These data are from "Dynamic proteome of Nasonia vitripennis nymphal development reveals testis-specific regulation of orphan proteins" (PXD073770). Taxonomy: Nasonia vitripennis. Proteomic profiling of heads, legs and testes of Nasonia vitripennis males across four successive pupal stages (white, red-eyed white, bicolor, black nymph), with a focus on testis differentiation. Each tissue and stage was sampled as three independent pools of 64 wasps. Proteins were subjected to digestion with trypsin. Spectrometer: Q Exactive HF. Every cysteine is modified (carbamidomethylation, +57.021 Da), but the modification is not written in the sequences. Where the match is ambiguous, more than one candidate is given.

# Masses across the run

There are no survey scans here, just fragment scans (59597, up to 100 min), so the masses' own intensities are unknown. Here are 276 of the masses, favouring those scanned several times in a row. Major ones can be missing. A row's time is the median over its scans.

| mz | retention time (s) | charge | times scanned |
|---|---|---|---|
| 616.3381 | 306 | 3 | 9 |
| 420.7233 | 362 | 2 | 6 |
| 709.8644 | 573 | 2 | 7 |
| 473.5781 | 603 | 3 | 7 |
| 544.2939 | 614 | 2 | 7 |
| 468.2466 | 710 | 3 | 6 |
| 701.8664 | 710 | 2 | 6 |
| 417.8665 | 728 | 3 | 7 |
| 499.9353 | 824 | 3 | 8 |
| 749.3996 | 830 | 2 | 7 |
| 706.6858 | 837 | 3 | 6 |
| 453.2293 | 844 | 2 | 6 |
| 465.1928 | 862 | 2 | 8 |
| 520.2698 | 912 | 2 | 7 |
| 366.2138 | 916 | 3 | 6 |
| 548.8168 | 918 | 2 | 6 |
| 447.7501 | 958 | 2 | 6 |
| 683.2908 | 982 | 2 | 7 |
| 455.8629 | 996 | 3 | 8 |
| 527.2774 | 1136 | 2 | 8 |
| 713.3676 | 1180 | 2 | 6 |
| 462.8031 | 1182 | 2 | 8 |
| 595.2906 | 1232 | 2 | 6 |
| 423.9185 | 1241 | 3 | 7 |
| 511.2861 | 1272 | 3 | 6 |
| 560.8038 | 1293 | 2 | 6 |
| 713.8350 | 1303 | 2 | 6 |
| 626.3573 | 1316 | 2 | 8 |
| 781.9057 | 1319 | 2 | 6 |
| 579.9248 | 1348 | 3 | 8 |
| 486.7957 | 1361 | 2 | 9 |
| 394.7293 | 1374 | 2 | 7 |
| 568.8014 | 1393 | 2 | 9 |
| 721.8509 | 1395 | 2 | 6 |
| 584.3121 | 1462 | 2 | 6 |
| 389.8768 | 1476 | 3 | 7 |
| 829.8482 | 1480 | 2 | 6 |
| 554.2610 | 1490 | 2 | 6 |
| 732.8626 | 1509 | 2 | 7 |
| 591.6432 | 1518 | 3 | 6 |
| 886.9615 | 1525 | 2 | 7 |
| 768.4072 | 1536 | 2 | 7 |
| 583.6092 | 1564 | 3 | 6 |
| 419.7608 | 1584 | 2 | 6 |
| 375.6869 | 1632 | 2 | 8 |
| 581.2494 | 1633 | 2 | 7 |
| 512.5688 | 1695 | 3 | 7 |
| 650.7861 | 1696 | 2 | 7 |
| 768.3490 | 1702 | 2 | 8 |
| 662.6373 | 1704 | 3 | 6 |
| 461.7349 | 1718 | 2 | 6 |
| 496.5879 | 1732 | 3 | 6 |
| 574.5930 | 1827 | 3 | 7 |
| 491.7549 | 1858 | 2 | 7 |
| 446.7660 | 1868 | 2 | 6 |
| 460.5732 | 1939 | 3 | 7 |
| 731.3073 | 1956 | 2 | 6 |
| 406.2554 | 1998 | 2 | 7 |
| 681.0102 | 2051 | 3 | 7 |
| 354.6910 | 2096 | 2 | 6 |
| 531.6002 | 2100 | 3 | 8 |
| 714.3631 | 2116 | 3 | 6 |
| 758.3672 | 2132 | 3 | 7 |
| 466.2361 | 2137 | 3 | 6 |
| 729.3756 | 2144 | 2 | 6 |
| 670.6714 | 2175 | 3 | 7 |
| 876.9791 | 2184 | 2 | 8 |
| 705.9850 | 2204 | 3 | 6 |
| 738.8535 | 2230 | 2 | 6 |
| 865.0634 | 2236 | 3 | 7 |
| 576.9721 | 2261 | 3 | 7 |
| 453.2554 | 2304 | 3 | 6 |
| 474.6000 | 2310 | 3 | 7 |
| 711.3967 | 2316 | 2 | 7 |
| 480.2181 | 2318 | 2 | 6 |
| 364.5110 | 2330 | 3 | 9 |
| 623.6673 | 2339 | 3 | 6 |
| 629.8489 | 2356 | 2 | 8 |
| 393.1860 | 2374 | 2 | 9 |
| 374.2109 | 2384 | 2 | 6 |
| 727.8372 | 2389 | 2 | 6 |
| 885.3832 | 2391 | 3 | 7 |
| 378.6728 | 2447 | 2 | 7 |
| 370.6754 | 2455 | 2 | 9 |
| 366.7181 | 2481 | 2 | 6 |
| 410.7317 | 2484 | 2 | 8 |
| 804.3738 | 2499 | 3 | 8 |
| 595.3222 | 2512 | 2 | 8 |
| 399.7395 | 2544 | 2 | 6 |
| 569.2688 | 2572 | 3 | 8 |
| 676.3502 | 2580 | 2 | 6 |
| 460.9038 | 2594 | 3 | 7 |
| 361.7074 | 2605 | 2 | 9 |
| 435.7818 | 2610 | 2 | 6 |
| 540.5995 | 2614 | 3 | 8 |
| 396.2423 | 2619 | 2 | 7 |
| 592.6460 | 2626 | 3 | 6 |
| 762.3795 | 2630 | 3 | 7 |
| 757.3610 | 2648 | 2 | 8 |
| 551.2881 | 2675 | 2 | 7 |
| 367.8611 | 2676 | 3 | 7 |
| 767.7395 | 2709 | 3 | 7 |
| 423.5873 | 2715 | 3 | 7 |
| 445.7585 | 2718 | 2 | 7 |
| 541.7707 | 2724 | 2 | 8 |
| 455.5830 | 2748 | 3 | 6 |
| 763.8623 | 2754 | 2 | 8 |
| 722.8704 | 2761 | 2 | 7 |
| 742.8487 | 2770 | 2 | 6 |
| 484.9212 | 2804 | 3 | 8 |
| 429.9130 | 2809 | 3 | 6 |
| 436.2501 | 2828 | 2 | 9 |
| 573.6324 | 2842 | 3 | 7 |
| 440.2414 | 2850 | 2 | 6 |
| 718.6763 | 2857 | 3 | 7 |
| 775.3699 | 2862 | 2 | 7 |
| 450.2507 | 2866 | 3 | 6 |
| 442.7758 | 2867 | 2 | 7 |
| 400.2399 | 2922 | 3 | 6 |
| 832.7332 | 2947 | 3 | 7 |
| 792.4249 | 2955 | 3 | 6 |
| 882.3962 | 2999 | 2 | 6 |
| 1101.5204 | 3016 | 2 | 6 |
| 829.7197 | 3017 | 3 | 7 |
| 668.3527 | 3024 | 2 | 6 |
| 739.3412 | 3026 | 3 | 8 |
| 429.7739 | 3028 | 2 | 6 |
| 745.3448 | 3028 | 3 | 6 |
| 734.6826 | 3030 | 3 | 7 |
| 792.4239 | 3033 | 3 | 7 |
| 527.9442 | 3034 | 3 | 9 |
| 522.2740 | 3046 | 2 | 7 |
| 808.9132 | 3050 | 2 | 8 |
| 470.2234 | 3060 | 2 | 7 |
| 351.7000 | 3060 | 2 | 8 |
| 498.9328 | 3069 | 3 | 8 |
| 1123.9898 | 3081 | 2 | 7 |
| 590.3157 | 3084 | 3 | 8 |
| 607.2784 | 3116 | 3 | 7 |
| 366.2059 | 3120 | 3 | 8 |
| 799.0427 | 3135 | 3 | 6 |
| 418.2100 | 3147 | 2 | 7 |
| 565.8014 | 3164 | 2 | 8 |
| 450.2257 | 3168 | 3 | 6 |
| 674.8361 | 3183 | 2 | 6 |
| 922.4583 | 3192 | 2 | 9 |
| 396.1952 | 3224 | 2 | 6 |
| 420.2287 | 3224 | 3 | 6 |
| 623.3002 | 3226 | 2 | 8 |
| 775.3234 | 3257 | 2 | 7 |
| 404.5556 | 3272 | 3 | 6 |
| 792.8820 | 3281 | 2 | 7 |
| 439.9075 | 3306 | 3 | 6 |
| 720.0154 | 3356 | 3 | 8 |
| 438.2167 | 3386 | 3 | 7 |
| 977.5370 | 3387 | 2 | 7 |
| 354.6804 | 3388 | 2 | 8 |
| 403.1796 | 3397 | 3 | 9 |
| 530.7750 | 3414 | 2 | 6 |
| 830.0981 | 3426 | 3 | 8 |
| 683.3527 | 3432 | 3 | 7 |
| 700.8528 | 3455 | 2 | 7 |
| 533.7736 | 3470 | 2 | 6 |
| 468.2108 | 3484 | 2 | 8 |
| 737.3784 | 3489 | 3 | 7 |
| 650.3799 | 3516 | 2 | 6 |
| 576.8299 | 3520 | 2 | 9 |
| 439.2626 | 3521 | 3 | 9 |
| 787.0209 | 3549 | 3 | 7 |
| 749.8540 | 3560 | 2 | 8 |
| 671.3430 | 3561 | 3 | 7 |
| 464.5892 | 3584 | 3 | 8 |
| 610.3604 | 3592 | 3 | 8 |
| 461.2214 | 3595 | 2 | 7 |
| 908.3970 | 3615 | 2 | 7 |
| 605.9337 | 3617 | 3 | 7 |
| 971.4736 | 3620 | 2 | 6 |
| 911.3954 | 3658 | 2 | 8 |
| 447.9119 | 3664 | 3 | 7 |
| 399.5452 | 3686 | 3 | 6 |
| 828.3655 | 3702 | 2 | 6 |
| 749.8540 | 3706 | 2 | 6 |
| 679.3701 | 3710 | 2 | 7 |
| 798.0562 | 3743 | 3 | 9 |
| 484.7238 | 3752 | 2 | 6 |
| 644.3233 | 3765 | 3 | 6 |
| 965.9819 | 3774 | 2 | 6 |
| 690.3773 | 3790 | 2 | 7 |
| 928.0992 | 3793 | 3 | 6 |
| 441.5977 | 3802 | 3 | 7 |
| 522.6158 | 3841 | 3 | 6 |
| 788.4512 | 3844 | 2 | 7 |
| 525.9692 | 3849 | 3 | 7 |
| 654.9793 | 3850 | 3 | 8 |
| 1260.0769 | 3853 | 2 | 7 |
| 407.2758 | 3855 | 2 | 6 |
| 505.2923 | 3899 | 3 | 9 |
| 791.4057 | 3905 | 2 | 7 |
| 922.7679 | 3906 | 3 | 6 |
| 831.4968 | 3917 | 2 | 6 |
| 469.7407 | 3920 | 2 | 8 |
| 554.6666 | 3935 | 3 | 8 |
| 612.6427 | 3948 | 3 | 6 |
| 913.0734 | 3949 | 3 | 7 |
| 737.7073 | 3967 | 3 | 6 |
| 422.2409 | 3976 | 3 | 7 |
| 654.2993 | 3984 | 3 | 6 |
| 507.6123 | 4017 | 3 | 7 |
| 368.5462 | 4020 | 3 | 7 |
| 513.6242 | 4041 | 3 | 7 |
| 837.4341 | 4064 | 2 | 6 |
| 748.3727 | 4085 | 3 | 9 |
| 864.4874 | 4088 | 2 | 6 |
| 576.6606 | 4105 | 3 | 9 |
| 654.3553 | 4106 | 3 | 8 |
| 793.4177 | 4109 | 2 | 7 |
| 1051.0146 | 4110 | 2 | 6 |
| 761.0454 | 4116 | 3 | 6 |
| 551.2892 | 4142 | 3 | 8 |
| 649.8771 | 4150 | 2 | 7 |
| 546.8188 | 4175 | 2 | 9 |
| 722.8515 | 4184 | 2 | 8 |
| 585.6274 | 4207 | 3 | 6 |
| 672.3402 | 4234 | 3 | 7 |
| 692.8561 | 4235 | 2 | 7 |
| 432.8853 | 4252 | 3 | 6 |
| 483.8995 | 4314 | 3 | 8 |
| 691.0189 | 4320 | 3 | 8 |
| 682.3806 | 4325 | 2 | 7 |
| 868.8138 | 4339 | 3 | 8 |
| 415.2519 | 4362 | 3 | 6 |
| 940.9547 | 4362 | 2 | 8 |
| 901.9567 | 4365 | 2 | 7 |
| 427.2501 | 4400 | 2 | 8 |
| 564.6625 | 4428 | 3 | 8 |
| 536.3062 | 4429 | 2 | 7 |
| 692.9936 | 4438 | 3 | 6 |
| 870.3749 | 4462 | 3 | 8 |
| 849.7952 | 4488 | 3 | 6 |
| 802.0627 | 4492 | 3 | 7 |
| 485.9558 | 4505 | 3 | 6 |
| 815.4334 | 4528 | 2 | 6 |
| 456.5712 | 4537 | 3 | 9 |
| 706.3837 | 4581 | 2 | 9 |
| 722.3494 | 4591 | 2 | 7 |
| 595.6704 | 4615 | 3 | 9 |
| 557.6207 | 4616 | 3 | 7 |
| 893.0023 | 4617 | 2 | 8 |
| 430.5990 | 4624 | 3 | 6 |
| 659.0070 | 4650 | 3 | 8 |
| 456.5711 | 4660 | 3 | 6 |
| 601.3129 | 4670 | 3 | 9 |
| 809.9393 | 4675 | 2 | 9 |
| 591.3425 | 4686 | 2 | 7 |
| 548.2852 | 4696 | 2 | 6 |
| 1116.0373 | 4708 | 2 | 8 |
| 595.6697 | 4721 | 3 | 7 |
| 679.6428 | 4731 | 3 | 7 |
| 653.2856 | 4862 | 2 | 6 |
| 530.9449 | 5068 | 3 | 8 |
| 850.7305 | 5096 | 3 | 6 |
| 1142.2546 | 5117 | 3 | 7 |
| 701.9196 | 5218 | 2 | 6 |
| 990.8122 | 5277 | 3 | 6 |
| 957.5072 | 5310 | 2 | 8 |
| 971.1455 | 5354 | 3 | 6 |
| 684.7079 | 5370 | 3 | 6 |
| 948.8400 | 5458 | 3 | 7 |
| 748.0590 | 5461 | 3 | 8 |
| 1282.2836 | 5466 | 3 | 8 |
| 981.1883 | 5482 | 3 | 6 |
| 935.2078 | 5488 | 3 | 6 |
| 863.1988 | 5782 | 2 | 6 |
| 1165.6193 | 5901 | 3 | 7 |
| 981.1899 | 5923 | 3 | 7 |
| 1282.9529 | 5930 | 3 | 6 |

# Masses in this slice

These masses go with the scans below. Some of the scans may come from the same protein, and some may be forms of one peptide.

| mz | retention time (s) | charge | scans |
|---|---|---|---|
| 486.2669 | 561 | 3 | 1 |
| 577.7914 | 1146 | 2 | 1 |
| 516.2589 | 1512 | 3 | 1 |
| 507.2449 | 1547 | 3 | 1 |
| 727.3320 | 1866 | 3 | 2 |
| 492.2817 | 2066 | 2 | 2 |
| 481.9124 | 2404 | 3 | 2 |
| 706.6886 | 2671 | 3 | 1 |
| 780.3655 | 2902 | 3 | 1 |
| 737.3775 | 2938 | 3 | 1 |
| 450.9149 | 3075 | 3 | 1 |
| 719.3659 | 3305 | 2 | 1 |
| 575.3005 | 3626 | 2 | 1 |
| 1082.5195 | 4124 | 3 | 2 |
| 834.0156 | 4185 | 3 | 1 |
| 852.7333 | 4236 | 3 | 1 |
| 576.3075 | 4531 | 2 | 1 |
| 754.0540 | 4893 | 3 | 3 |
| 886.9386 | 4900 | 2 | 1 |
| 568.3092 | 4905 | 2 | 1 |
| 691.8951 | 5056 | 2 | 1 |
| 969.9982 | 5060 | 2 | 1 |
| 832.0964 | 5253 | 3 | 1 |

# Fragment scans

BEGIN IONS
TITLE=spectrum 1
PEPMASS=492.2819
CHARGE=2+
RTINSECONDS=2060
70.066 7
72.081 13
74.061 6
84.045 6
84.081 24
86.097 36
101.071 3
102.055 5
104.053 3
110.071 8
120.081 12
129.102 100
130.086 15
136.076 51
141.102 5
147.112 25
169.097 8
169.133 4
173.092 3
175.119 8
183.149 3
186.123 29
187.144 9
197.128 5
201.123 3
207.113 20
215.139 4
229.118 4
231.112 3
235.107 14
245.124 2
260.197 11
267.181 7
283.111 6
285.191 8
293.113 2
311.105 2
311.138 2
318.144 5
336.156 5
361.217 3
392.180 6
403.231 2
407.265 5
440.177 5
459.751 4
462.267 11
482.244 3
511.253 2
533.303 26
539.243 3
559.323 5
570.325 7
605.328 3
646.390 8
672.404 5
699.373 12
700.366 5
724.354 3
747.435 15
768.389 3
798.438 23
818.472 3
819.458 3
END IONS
Peak assignments:
147.112  y(1)
260.197  y(2)
407.265  y(3)
570.325  y(4)
699.373  y(5)
798.438  y(6)
186.123  b(2)
285.191  b(3)
129.102  y(1)-H2O
130.086  y(1)-NH3
169.097  b(2)-NH3
267.181  b(3)-H2O
201.123  int VE-CO
229.118  int VE
293.113  int EY
311.138  int YF
392.180  int VEY
72.081  immonium V
84.045  immonium E-H2O
84.081  immonium K-NH3
86.097  immonium L/I
102.055  immonium E
120.081  immonium F
136.076  immonium Y
Likeliest peptide: GKVEYFLK
Assignment confidence: almost certain

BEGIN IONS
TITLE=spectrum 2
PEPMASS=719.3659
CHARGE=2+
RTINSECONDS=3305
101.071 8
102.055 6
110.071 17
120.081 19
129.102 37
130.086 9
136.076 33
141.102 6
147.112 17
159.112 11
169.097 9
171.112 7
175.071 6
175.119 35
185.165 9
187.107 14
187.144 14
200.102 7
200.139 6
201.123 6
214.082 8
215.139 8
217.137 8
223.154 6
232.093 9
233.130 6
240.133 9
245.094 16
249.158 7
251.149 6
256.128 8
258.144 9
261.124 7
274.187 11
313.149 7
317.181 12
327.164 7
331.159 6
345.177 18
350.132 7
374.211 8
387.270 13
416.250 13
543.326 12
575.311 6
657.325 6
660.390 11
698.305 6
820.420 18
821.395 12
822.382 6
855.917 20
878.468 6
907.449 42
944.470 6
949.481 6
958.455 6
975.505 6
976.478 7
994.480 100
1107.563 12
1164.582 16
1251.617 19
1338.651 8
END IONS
Peak assignments:
175.119  y(1)
274.187  y(2)
387.270  y(3)
660.390  y(5)
820.420  y(6)
907.449  y(7)
994.480  y(8)
1107.563  y(9)
1164.582  y(10)
1251.617  y(11)
1338.651  y(12)
187.107  b(2)
331.159  b(4)
976.478  y(8)-H2O
169.097  b(2)-H2O
256.128  b(3)-H2O
313.149  b(4)-H2O
159.112  a(2)
171.112  int GL
175.071  int SS
201.123  int LS
214.082  int SSG-H2O
232.093  int SSG
240.133  int SGL-H2O
258.144  int SGL
345.177  int SSGL
Likeliest peptide: VSSGLSSCCLLVR
Assignment confidence: almost certain

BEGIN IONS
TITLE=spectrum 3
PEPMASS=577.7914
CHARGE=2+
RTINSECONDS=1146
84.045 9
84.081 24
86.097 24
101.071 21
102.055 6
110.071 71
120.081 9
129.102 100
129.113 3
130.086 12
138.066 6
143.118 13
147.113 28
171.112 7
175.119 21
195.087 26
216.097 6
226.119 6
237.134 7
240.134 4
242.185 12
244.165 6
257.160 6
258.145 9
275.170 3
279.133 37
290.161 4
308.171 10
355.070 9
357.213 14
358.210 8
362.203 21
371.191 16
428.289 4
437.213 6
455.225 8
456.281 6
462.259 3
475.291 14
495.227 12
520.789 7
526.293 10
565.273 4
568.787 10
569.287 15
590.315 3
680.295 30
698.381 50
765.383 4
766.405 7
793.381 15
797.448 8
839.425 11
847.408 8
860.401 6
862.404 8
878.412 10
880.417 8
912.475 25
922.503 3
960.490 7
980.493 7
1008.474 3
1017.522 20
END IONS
Peak assignments:
147.113  y(1)
275.170  y(2)
362.203  y(3)
475.291  y(4)
590.315  y(5)
847.408  y(7)
960.490  y(8)
1017.522  y(9)
195.087  b(2)
308.171  b(3)
437.213  b(4)
565.273  b(5)
680.295  b(6)
793.381  b(7)
880.417  b(8)
1008.474  b(9)
129.102  y(1)-H2O
130.086  y(1)-NH3
257.160  y(2)-H2O
258.145  y(2)-NH3
290.161  b(3)-H2O
862.404  b(8)-H2O
765.383  a(7)
568.787  precursor-H2O++
569.287  precursor-NH3++
143.118  int GL-CO
171.112  int GL
216.097  int SQ
371.191  int LEQ
84.045  immonium E-H2O
84.081  immonium K-NH3
86.097  immonium L/I
101.071  immonium Q
102.055  immonium E
110.071  immonium H
Likeliest peptide: HGLEQDISQK
Assignment confidence: almost certain
Likely co-fragmented peptide: LKDVPTAANPK (2+, m/z 577.33): b(2) 242.185, y(2) 244.165, b(3) 357.213, y(3) 358.210, b(4) 456.281, y(7) 698.381, y(8) 797.448, y(9) 912.475

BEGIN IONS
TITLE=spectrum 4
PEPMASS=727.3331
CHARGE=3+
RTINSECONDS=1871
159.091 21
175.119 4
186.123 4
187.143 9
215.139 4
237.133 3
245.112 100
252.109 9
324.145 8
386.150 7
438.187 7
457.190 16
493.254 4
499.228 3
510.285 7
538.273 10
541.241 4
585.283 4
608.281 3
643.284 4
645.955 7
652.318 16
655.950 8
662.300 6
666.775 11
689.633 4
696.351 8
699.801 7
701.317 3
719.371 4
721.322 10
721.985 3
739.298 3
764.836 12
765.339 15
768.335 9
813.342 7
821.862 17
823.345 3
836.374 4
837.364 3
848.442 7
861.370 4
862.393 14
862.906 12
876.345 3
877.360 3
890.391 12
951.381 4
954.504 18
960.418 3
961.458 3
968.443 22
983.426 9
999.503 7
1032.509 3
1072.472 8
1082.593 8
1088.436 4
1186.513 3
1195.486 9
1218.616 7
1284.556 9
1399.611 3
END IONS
Peak assignments:
245.112  y(2)
457.190  y(4)
585.283  y(5)
1195.486  y(11)
666.775  y(12)++
764.836  y(14)++
821.862  y(15)++
890.391  y(16)++
983.426  y(17)++
655.950  y(17)+++
689.633  y(18)+++
215.139  b(2)
538.273  b(4)
652.318  b(5)
848.442  b(7)
493.254  b(8)++
608.281  b(10)++
701.317  b(12)++
862.393  b(15)++
968.443  b(17)++
813.342  y(15)-NH3++
187.143  a(2)
510.285  a(4)
721.322  precursor-H2O+++
237.133  int VH
252.109  int HN
324.145  int WH
438.187  int WHN
159.091  immonium W
765.339  y(14)++ isotope
Likeliest peptide: LTWHNPVHDDEGGHKPDPE
Assignment confidence: almost certain

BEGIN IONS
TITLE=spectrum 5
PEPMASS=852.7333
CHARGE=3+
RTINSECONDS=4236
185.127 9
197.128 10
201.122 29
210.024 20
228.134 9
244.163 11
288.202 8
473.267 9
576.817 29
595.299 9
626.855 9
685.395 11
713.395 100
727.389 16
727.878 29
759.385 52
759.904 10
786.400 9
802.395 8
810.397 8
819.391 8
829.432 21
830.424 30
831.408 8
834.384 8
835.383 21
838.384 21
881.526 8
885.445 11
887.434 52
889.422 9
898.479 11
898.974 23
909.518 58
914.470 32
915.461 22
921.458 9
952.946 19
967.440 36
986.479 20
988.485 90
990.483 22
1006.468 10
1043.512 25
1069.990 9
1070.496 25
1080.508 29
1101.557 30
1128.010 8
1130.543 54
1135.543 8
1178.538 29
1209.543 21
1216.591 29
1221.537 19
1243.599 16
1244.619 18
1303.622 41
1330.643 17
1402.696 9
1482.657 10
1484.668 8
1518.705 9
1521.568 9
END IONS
Peak assignments: nothing assigned
Likeliest peptide: none found

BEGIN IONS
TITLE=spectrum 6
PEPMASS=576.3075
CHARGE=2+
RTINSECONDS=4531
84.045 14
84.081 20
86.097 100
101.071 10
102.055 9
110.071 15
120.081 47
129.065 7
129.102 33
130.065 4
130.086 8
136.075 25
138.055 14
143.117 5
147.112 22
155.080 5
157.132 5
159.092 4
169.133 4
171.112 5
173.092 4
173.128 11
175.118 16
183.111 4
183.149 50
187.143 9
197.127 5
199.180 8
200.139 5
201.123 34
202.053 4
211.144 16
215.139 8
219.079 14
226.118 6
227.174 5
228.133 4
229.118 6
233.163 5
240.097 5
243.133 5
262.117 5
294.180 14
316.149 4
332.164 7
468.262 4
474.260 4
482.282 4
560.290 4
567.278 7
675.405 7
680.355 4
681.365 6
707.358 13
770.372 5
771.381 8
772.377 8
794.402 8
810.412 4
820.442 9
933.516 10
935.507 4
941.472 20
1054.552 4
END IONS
Peak assignments:
147.112  y(1)
294.180  y(2)
567.278  y(5)
680.355  y(6)
794.402  y(7)
941.472  y(8)
1054.552  y(9)
211.144  b(2)
129.102  y(1)-H2O
130.086  y(1)-NH3
183.149  a(2)
173.128  int LS-CO
183.111  int LS-H2O
200.139  int NL-CO
201.123  int LS
228.133  int NL
262.117  int FN
84.081  immonium K-NH3
86.097  immonium L/I
120.081  immonium F
Likeliest peptide: PIFNLSADFK
Assignment confidence: highly likely
Likely co-fragmented peptide: AM(ox)LLFWQAR (2+, m/z 576.31): y(1) 175.118, b(2) 219.079, b(3) 332.164, y(4) 560.290, y(5) 707.358, y(6) 820.442

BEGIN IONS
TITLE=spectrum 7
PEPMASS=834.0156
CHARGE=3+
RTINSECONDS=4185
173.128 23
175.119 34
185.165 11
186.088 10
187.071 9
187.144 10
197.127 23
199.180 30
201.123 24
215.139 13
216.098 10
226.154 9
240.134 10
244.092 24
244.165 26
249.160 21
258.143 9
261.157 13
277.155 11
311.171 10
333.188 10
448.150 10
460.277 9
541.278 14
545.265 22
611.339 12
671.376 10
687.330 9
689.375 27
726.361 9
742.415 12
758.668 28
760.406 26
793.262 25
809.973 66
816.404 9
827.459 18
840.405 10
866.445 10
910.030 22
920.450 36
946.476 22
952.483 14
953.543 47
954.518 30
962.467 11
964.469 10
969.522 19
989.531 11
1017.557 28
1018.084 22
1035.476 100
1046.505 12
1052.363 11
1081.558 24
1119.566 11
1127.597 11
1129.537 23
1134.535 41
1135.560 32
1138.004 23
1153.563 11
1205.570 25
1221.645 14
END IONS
Peak assignments:
460.277  y(4)
689.375  y(6)
760.406  y(7)
920.450  y(8)
1035.476  y(9)
1134.535  y(10)
1205.570  y(11)
186.088  b(2)
448.150  b(4)
793.262  b(7)
1052.363  b(9)
258.143  y(2)-H2O
671.376  y(6)-H2O
742.415  y(7)-H2O
Likeliest peptide: NADM(ox)SEEMQQDAVDCATQALEK
Assignment confidence: almost certain

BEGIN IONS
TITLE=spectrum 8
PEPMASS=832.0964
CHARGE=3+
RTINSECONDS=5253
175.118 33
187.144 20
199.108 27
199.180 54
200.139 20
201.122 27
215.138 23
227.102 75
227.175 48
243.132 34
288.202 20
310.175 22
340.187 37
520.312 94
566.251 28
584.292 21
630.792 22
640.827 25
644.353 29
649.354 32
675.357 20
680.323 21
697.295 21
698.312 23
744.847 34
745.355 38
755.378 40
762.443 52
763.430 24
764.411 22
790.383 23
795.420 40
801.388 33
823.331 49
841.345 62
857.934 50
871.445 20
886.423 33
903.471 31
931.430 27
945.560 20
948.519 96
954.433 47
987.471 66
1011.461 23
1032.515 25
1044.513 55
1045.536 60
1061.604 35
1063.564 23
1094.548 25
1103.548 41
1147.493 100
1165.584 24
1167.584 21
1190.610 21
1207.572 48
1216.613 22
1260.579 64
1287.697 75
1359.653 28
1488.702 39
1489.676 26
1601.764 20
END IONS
Peak assignments:
310.175  y(2)
520.312  y(4)
649.354  y(5)
762.443  y(6)
948.519  y(7)
1061.604  y(8)
1287.697  y(10)
644.353  y(10)++
200.139  b(2)
745.355  b(7)
931.430  b(8)
1044.513  b(9)
1207.572  b(10)
1165.584  b(19)-H2O++
340.187  int PEI
698.312  int PEGDWL
Likeliest peptide: AKFPEGDWLYPEIWLEPLYK
Assignment confidence: almost certain
Likely co-fragmented peptide: TPGLNRQEDGVLIAEIDLNLCR (3+, m/z 832.77): y(1) 175.118, b(2) 199.108, y(5) 675.357, y(6) 790.383, y(7) 903.471, y(8) 1032.515, y(9) 1103.548

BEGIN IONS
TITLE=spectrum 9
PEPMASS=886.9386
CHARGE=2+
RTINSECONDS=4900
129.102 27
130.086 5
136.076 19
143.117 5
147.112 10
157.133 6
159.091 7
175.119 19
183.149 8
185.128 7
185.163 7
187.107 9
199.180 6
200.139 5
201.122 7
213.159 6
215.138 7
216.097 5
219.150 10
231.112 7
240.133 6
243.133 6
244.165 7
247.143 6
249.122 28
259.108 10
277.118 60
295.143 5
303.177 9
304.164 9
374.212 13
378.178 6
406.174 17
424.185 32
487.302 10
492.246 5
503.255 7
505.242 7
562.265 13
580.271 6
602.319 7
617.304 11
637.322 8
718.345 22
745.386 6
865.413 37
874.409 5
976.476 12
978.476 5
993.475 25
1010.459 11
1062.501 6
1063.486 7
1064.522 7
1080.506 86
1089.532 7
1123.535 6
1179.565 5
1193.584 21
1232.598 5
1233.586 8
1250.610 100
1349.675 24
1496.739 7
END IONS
Peak assignments:
175.119  y(1)
303.177  y(3)
374.212  y(4)
503.255  y(5)
617.304  y(6)
718.345  y(7)
865.413  y(8)
993.475  y(9)
1080.506  y(10)
1193.584  y(11)
1250.610  y(12)
1349.675  y(13)
1496.739  y(14)
277.118  b(2)
424.185  b(3)
580.271  b(5)
1062.501  y(10)-H2O
1063.486  y(10)-NH3
1232.598  y(12)-H2O
1233.586  y(12)-NH3
259.108  b(2)-H2O
406.174  b(3)-H2O
505.242  b(4)-H2O
562.265  b(5)-H2O
249.122  a(2)
201.122  int LS
216.097  int SQ
219.150  int FV-CO
247.143  int FV
295.143  int FF
304.164  int FVG
Likeliest peptide: EFFVGLSQFTNEAGAR
Assignment confidence: highly likely

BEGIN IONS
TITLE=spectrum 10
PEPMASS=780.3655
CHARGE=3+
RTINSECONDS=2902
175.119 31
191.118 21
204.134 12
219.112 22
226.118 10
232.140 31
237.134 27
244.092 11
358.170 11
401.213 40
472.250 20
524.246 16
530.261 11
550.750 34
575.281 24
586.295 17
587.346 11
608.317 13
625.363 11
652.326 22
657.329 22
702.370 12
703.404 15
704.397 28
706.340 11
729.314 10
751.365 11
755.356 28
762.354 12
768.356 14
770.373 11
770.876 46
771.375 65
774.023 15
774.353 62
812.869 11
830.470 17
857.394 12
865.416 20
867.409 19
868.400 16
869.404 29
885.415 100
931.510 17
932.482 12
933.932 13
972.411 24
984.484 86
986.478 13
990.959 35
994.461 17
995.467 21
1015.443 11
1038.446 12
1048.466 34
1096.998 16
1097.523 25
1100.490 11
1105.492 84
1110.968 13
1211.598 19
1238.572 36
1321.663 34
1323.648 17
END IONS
Peak assignments:
175.119  y(1)
232.140  y(2)
524.246  y(4)
751.365  y(6)
865.416  y(7)
994.461  y(8)
1238.572  y(10)
755.356  y(12)++
812.869  y(13)++
869.404  y(14)++
933.932  y(15)++
990.959  y(16)++
1048.466  y(17)++
1105.492  y(18)++
358.170  b(3)
1100.490  b(9)
550.750  b(9)++
226.118  b(2)-NH3
774.023  precursor-H2O+++
774.353  precursor-NH3+++
995.467  y(8) isotope
Likeliest peptide: KNDNEIDRDPFENNLYEGR selected as M+1
Assignment confidence: almost certain

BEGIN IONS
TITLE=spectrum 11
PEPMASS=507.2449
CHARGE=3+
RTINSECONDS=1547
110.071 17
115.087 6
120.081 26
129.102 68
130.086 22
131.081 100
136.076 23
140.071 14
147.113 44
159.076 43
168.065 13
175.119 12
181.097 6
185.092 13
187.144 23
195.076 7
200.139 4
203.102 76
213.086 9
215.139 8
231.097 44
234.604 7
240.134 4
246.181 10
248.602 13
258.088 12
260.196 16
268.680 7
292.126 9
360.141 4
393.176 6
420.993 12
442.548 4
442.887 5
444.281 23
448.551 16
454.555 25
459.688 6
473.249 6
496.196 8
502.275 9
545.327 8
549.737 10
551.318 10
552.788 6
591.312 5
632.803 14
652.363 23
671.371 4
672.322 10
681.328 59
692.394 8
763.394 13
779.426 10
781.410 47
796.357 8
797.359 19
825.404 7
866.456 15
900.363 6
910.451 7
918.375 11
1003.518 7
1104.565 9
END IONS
Peak assignments:
147.113  y(1)
246.181  y(2)
444.281  y(4)
545.327  y(5)
692.394  y(6)
779.426  y(7)
866.456  y(8)
1003.518  y(9)
1104.565  y(10)
552.788  y(10)++
632.803  y(11)++
681.328  y(12)++
454.555  y(12)+++
159.076  b(2)
129.102  y(1)-H2O
130.086  y(1)-NH3
672.322  y(12)-H2O++
131.081  a(2)
496.196  int PCTH
110.071  immonium H
120.081  immonium F
Likeliest peptide: SAPCTHSSFTPTVK
Assignment confidence: almost certain

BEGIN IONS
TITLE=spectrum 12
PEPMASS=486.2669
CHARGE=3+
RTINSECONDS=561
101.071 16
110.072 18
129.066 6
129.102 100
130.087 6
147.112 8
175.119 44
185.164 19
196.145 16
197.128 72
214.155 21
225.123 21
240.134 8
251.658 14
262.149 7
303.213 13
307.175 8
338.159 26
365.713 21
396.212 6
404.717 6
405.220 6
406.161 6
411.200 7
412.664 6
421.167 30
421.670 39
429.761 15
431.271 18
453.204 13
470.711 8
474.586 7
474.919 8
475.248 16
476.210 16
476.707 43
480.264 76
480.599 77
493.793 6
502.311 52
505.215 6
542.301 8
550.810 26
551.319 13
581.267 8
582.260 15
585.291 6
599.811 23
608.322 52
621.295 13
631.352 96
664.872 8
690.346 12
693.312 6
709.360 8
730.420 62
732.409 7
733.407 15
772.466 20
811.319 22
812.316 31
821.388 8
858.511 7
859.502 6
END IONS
Peak assignments:
175.119  y(1)
303.213  y(2)
431.271  y(3)
502.311  y(4)
251.658  y(4)++
631.352  y(5)
730.420  y(6)
365.713  y(6)++
858.511  y(7)
429.761  y(7)++
493.793  y(8)++
550.810  y(9)++
608.322  y(10)++
664.872  y(11)++
307.175  y(5)-H2O++
542.301  y(9)-NH3++
599.811  y(10)-NH3++
225.123  b(2)-NH3
453.204  b(4)-H2O
581.267  b(5)-H2O
709.360  b(6)-H2O
404.717  b(7)-H2O++
101.071  a(1)
214.155  a(2)
480.264  precursor-H2O+++
405.220  b(7)-H2O++ isotope
480.599  precursor-H2O+++ isotope
Likeliest peptide: QLDNQKVEAQKR
Assignment confidence: almost certain

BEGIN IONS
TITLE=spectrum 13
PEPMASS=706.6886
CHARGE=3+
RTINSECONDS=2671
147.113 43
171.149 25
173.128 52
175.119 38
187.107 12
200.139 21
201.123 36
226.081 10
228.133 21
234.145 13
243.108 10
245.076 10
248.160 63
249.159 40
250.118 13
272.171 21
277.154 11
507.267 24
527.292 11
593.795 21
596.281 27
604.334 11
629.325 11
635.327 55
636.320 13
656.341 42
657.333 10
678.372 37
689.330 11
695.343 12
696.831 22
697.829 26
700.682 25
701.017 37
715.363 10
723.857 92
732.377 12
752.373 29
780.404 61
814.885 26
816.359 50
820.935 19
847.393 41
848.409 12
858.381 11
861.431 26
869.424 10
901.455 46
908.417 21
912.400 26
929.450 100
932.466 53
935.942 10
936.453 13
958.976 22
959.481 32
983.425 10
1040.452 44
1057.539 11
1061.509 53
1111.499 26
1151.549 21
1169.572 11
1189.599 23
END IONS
Peak assignments:
147.113  y(1)
248.160  y(2)
604.334  y(5)
732.377  y(6)
861.431  y(7)
932.466  y(8)
1061.509  y(9)
1189.599  y(10)
527.292  b(4)
656.341  b(5)
816.359  b(6)
929.450  b(7)
1057.539  b(8)
593.795  b(9)++
629.325  b(10)++
814.885  b(13)++
935.942  b(15)++
715.363  y(6)-NH3
1169.572  b(9)-NH3
901.455  a(7)
700.682  precursor-H2O+++
701.017  precursor-NH3+++
Likeliest peptide: RQEIECLKEAEQNLETK
Assignment confidence: almost certain
Likely co-fragmented peptide: VSLAGACGVGGYGSR (2+, m/z 705.84): y(1) 175.119, b(2) 187.107, y(6) 596.281, y(7) 695.343, y(9) 912.400, y(11) 1040.452, y(12) 1111.499

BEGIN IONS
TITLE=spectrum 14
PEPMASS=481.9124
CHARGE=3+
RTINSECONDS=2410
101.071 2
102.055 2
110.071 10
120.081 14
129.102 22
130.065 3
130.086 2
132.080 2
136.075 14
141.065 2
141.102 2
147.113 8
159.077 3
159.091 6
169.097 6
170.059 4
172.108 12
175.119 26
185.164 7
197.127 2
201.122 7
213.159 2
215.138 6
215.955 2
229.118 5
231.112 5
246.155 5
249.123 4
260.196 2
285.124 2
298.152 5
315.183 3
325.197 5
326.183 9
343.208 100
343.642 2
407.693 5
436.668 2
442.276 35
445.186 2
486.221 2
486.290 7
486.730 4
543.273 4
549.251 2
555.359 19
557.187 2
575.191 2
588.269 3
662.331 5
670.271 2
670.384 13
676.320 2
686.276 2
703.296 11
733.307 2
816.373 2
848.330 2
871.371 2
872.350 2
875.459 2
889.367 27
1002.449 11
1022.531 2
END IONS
Peak assignments:
175.119  y(1)
246.155  y(2)
343.208  y(3)
172.108  y(3)++
442.276  y(4)
555.359  y(5)
670.384  y(6)
315.183  b(2)
703.296  b(6)
889.367  b(8)
445.186  b(8)++
1002.449  b(9)
325.197  y(3)-H2O
326.183  y(3)-NH3
298.152  b(2)-NH3
686.276  b(6)-NH3
343.642  b(6)-NH3++
436.668  b(8)-NH3++
141.065  int GT-H2O
141.102  int PA-CO
159.077  int GT
169.097  int PA
185.164  int LV-CO
197.127  int VP
201.122  int DL-CO
213.159  int LV
229.118  int DL
159.091  immonium W
Likeliest peptide: WKGTDDADLVPAR
Assignment confidence: almost certain

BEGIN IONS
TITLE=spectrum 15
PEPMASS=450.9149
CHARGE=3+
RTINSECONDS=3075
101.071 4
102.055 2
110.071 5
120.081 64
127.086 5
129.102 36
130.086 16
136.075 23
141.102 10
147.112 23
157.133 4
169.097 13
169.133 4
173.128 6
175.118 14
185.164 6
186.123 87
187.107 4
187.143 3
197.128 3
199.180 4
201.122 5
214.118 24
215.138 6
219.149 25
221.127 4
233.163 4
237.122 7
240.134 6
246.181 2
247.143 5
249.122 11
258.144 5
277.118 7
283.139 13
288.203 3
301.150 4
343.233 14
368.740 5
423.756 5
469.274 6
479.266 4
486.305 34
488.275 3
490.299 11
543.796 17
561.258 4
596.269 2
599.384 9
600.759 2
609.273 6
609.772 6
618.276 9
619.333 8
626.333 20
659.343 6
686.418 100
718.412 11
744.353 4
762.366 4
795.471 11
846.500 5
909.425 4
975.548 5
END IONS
Peak assignments:
147.112  y(1)
246.181  y(2)
343.233  y(3)
490.299  y(4)
718.412  y(6)
846.500  y(7)
423.756  y(7)++
975.548  y(8)
488.275  y(8)++
626.333  y(10)++
247.143  b(2)
129.102  y(1)-H2O
130.086  y(1)-NH3
479.266  y(8)-H2O++
543.796  y(9)-H2O++
219.149  a(2)
102.055  immonium E
120.081  immonium F
Likeliest peptide: VFEEKVEFPVK
Assignment confidence: almost certain
Likely co-fragmented peptide: NVSLPTLR (2+, m/z 450.27): y(1) 175.118, b(2) 214.118, y(2) 288.203, b(3) 301.150, y(4) 486.305, y(5) 599.384, y(6) 686.418

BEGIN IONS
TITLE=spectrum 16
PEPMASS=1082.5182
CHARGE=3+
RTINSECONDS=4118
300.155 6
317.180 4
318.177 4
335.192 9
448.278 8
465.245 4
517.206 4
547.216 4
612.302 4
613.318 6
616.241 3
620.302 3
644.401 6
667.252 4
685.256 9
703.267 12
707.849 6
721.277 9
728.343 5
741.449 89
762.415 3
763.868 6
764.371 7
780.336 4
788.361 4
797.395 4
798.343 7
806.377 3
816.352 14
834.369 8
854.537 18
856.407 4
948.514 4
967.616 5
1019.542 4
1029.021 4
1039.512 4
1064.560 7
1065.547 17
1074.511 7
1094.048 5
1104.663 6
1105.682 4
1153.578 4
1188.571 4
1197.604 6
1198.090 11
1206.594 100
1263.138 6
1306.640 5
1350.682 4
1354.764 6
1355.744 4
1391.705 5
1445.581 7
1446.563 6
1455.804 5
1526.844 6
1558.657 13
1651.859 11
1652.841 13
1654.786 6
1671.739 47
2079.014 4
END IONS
Peak assignments:
335.192  y(3)
448.278  y(4)
644.401  y(6)
741.449  y(7)
854.537  y(8)
967.616  y(9)
1104.663  y(10)
1354.764  y(12)
1455.804  y(13)
1526.844  y(14)
1029.021  y(18)++
1206.594  y(21)++
1263.138  y(22)++
1306.640  y(23)++
300.155  b(3)
547.216  b(5)
721.277  b(7)
834.369  b(8)
317.180  y(3)-H2O
1197.604  y(21)-H2O++
1198.090  y(21)-NH3++
616.241  b(6)-H2O
703.267  b(7)-H2O
816.352  b(8)-H2O
1445.581  b(13)-H2O
1446.563  b(13)-NH3
Likeliest peptide: LADCSSSIPEECNQQATSYHILPPVISTK
Assignment confidence: almost certain

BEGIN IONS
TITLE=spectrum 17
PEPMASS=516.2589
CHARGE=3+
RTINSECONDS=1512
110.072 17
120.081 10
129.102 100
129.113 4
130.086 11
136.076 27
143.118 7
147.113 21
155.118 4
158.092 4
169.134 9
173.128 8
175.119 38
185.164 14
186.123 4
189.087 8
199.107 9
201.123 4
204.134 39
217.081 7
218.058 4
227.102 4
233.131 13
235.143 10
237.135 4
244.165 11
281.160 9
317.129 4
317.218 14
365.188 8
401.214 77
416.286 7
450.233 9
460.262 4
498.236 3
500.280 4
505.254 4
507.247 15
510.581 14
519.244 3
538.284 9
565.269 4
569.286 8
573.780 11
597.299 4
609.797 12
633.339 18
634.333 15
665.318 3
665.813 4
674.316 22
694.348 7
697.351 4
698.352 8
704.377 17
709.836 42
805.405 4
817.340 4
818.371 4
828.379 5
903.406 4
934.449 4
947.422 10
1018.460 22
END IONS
Peak assignments:
175.119  y(1)
401.214  y(3)
450.233  y(7)++
609.797  y(10)++
674.316  y(11)++
709.836  y(12)++
573.780  b(10)++
158.092  y(1)-NH3
498.236  y(4)-H2O
665.318  y(11)-H2O++
565.269  b(10)-NH3++
510.581  precursor-NH3+++
120.081  immonium F
129.113  immonium R
Likeliest peptide: KAEGFDRNLDPER
Assignment confidence: almost certain
Likely co-fragmented peptide: M(ox)LVHQSQAGCVIGK (3+, m/z 515.26): y(1) 147.113, y(2) 204.134, y(3) 317.218, y(4) 416.286, y(6) 633.339, y(7) 704.377

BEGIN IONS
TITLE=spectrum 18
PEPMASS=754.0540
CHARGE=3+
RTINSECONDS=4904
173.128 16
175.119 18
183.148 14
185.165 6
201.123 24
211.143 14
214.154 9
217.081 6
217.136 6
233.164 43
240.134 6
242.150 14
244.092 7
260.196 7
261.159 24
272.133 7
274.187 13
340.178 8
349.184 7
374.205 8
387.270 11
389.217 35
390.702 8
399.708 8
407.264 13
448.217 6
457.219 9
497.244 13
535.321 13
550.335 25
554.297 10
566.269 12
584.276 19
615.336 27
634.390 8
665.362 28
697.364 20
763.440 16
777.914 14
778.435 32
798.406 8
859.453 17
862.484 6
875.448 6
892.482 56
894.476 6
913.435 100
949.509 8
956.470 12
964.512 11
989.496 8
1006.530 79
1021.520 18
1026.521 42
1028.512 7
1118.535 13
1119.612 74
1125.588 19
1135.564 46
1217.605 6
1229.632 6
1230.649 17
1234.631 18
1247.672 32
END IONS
Peak assignments:
175.119  y(1)
892.482  y(8)
1006.530  y(9)
1135.564  y(10)
1125.588  b(10)
875.448  y(8)-NH3
989.496  y(9)-NH3
1118.535  y(10)-NH3
240.134  b(3)-NH3
584.276  b(6)-NH3
697.364  b(7)-NH3
349.184  b(7)-NH3++
859.453  b(8)-H2O
Likeliest peptide: GKAWGTLYFTENFTDALVAR
Assignment confidence: about even
Alternative assignments: PKTHDDLFGLEGSFRQLAID selected as M+1 (less likely)

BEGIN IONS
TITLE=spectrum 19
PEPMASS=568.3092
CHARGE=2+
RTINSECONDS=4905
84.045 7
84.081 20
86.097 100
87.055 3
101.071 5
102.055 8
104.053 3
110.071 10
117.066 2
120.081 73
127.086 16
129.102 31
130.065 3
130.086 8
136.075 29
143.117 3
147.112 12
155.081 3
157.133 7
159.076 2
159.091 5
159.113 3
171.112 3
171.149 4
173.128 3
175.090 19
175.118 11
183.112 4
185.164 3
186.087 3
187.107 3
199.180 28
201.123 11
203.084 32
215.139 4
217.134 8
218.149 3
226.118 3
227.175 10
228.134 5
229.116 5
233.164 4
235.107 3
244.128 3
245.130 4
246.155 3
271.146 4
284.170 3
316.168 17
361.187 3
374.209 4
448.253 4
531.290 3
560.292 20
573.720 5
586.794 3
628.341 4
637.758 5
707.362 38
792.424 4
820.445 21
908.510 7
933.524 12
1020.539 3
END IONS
Peak assignments:
175.118  y(1)
246.155  y(2)
560.292  y(4)
707.362  y(5)
820.445  y(6)
933.524  y(7)
203.084  b(2)
316.168  b(3)
175.090  a(2)
199.180  int LL-CO
227.175  int LL
245.130  int ML
84.045  immonium Q-NH3
86.097  immonium L/I
101.071  immonium Q
104.053  immonium M
120.081  immonium F
159.091  immonium W
Likeliest peptide: AMLLFWQAR
Assignment confidence: almost certain

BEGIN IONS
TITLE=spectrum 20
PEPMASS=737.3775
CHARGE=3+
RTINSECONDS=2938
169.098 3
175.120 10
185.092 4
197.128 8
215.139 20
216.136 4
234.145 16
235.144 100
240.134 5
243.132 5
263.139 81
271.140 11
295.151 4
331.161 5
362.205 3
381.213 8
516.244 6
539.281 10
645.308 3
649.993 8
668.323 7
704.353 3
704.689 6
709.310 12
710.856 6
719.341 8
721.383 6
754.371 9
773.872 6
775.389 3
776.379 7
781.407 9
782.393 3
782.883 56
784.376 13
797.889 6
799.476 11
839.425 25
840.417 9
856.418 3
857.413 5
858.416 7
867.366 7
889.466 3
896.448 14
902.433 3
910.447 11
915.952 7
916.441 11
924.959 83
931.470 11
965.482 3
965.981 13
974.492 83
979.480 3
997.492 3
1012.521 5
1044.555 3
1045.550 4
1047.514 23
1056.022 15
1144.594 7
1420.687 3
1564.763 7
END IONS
Peak assignments:
234.145  y(2)
381.213  y(3)
539.281  y(5)
668.323  y(6)
781.407  y(7)
910.447  y(8)
1047.514  y(9)
710.856  y(13)++
754.371  y(14)++
1564.763  y(15)
782.883  y(15)++
839.425  y(16)++
896.448  y(17)++
924.959  y(18)++
974.492  y(19)++
649.993  y(19)+++
1056.022  y(20)++
704.353  y(20)+++
263.139  b(2)
362.205  b(3)
216.136  y(2)-H2O
773.872  y(15)-H2O++
915.952  y(18)-H2O++
916.441  y(18)-NH3++
965.482  y(19)-H2O++
965.981  y(19)-NH3++
516.244  b(5)-NH3
235.144  a(2)
215.139  int EI-CO
243.132  int EI
271.140  int VGN
704.689  y(20)+++ isotope
Likeliest peptide: VYVGNLGSSASKHEIESAFSK
Assignment confidence: almost certain

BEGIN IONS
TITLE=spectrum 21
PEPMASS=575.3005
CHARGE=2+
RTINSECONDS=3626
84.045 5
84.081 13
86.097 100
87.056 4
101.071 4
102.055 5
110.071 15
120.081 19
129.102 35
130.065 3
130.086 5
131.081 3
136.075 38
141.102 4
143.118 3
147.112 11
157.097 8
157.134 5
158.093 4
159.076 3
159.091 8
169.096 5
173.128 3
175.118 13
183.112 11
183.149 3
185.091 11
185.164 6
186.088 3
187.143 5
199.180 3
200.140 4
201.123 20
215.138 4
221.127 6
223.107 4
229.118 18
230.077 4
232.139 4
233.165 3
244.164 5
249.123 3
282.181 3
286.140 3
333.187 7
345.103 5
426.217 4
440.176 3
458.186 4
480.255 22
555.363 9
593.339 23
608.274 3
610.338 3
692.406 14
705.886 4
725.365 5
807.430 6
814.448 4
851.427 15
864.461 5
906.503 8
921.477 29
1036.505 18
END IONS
Peak assignments:
175.118  y(1)
232.139  y(2)
333.187  y(3)
480.255  y(4)
593.339  y(5)
692.406  y(6)
807.430  y(7)
864.461  y(8)
921.477  y(9)
1036.505  y(10)
229.118  b(2)
286.140  b(3)
458.186  b(5)
158.093  y(1)-NH3
440.176  b(5)-H2O
201.123  a(2)
131.081  int TG-CO
159.076  int TG
221.127  int FT-CO
230.077  int DGG
249.123  int FT
345.103  int DGGD
86.097  immonium L/I
120.081  immonium F
Likeliest peptide: LDGGDVLFTGR
Assignment confidence: almost certain

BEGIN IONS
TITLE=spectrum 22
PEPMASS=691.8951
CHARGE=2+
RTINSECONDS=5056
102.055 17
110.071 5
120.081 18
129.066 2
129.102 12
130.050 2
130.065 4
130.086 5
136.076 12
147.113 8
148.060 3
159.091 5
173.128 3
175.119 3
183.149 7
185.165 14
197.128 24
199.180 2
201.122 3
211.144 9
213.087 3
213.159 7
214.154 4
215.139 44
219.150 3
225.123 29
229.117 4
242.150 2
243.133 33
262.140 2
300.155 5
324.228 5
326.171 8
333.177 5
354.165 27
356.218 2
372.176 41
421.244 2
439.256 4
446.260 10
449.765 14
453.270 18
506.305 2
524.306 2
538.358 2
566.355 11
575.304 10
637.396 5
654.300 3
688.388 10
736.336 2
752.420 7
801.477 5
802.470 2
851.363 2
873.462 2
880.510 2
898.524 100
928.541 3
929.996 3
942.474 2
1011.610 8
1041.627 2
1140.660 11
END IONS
Peak assignments:
147.113  y(1)
262.140  y(2)
333.177  y(3)
446.260  y(4)
575.304  y(5)
688.388  y(6)
801.477  y(7)
898.524  y(8)
449.765  y(8)++
1011.610  y(9)
506.305  y(9)++
1140.660  y(10)
243.133  b(2)
372.176  b(3)
129.102  y(1)-H2O
130.086  y(1)-NH3
880.510  y(8)-H2O
225.123  b(2)-H2O
354.165  b(3)-H2O
102.055  a(1)
215.139  a(2)
183.149  int IP-CO
211.144  int IP
300.155  int IAD
324.228  int IPL
356.218  int LEI
453.270  int LEIP
566.355  int PLIEI
637.396  int PLIEIA
Likeliest peptide: ELEIPLIEIADK
Assignment confidence: almost certain

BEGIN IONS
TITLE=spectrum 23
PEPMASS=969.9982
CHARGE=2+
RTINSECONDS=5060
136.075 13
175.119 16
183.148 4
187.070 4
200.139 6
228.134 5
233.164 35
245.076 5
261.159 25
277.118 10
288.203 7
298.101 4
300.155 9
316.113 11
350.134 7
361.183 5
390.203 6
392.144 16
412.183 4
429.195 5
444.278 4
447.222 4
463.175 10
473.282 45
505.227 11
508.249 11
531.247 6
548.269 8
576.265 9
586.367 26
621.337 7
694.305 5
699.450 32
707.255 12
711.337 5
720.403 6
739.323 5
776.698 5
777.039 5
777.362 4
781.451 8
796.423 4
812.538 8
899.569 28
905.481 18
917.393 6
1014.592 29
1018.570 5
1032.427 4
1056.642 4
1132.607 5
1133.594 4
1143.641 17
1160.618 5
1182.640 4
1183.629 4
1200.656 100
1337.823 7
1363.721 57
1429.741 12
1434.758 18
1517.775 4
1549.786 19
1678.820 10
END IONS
Peak assignments:
175.119  y(1)
288.203  y(2)
473.282  y(4)
586.367  y(5)
699.450  y(6)
812.538  y(7)
899.569  y(8)
1014.592  y(9)
1143.641  y(10)
1200.656  y(11)
1363.721  y(12)
1434.758  y(13)
1549.786  y(14)
1678.820  y(15)
261.159  b(2)
390.203  b(3)
505.227  b(4)
576.265  b(5)
739.323  b(6)
1182.640  y(11)-H2O
1183.629  y(11)-NH3
233.164  a(2)
548.269  a(5)
711.337  a(6)
187.070  int DA
245.076  int ED
277.118  int FE
298.101  int EDA-H2O
316.113  int EDA
350.134  int DAY
392.144  int FED
136.075  immonium Y
Likeliest peptide: LFEDAYGEDSILLGQLR
Assignment confidence: almost certain

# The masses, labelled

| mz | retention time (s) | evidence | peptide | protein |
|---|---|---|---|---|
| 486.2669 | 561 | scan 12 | QLDNQKVEAQKR | Epidermal growth factor receptor substrate 15-like 1 (A0A7M7Q5C0) |
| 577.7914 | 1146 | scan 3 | HGLEQDISQK | Epidermal growth factor receptor substrate 15-like 1 (A0A7M7Q5C0) |
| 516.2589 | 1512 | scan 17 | KAEGFDRNLDPER | Heterochromatin protein 1 (A0A7M7GFS1) |
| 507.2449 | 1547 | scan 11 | SAPCTHSSFTPTVK | Epidermal growth factor receptor substrate 15-like 1 (A0A7M7Q5C0) |
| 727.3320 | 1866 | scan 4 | LTWHNPVHDDEGGHKPDPE | Heterochromatin protein 1 (A0A7M7GFS1) |
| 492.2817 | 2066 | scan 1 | GKVEYFLK | Heterochromatin protein 1 (A0A7M7GFS1) |
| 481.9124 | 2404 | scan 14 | WKGTDDADLVPAR | Heterochromatin protein 1 (A0A7M7GFS1) |
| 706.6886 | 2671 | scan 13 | RQEIECLKEAEQNLETK | Epidermal growth factor receptor substrate 15-like 1 (A0A7M7Q5C0) |
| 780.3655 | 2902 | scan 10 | KNDNEIDRDPFENNLYEGR selected as M+1 | Epidermal growth factor receptor substrate 15-like 1 (A0A7M7Q5C0) |
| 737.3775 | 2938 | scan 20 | VYVGNLGSSASKHEIESAFSK | RRM domain-containing protein (A0A7M7PXZ4) |
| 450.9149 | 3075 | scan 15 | VFEEKVEFPVK | Dimethylargininase (A0A7M7LL68) |
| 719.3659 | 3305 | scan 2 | VSSGLSSCCLLVR | Dimethylargininase (A0A7M7LL68) |
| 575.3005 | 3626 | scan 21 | LDGGDVLFTGR | Dimethylargininase (A0A7M7LL68) |
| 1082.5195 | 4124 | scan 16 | LADCSSSIPEECNQQATSYHILPPVISTK | GH16 domain-containing protein (A0A7M7QCM7) |
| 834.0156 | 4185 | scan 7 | NADM(ox)SEEMQQDAVDCATQALEK | Dynein light chain (A0A7M7QRT4) |
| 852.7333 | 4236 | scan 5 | unknown | - |
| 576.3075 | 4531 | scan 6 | PIFNLSADFK | - |
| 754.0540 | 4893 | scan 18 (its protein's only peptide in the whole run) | GKAWGTLYFTENFTDALVAR (uncertain) | ABC transporter G family member 20 (A0A7M7QH09), if the peptide is right (rests on one peptide) |
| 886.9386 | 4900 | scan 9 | EFFVGLSQFTNEAGAR | Dimethylargininase (A0A7M7LL68) |
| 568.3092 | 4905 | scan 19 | AMLLFWQAR | GH16 domain-containing protein (A0A7M7QCM7) |
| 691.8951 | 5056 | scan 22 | ELEIPLIEIADK | Dimethylargininase (A0A7M7LL68) |
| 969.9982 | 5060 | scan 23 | LFEDAYGEDSILLGQLR | GH16 domain-containing protein (A0A7M7QCM7) |
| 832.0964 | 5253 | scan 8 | AKFPEGDWLYPEIWLEPLYK | GH16 domain-containing protein (A0A7M7QCM7) |

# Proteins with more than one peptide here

- Scans 1, 4, 14 and 17: 4 peptides of Heterochromatin protein 1 (100113560, A0A7M7GFS1). These scans cover residues 31-38, 108-120, 137-149 and 167-185 of its 185 residues.
- Scans 2, 9, 15, 21 and 22: 5 peptides of Dimethylargininase (100116388, A0A7M7LL68). These scans cover residues 96-107, 111-137, 247-257 and 267-279 of its 287 residues.
- Scans 3, 10, 11, 12 and 13: 5 peptides of Epidermal growth factor receptor substrate 15-like 1 (A0A7M7Q5C0). These scans cover residues 40-53, 315-324, 351-362, 395-411 and 524-542 of its 687 residues.
- Scans 8, 16, 19 and 23: 4 peptides of GH16 domain-containing protein (A0A7M7QCM7). These scans cover residues 88-133, 151-170 and 318-326 of its 354 residues.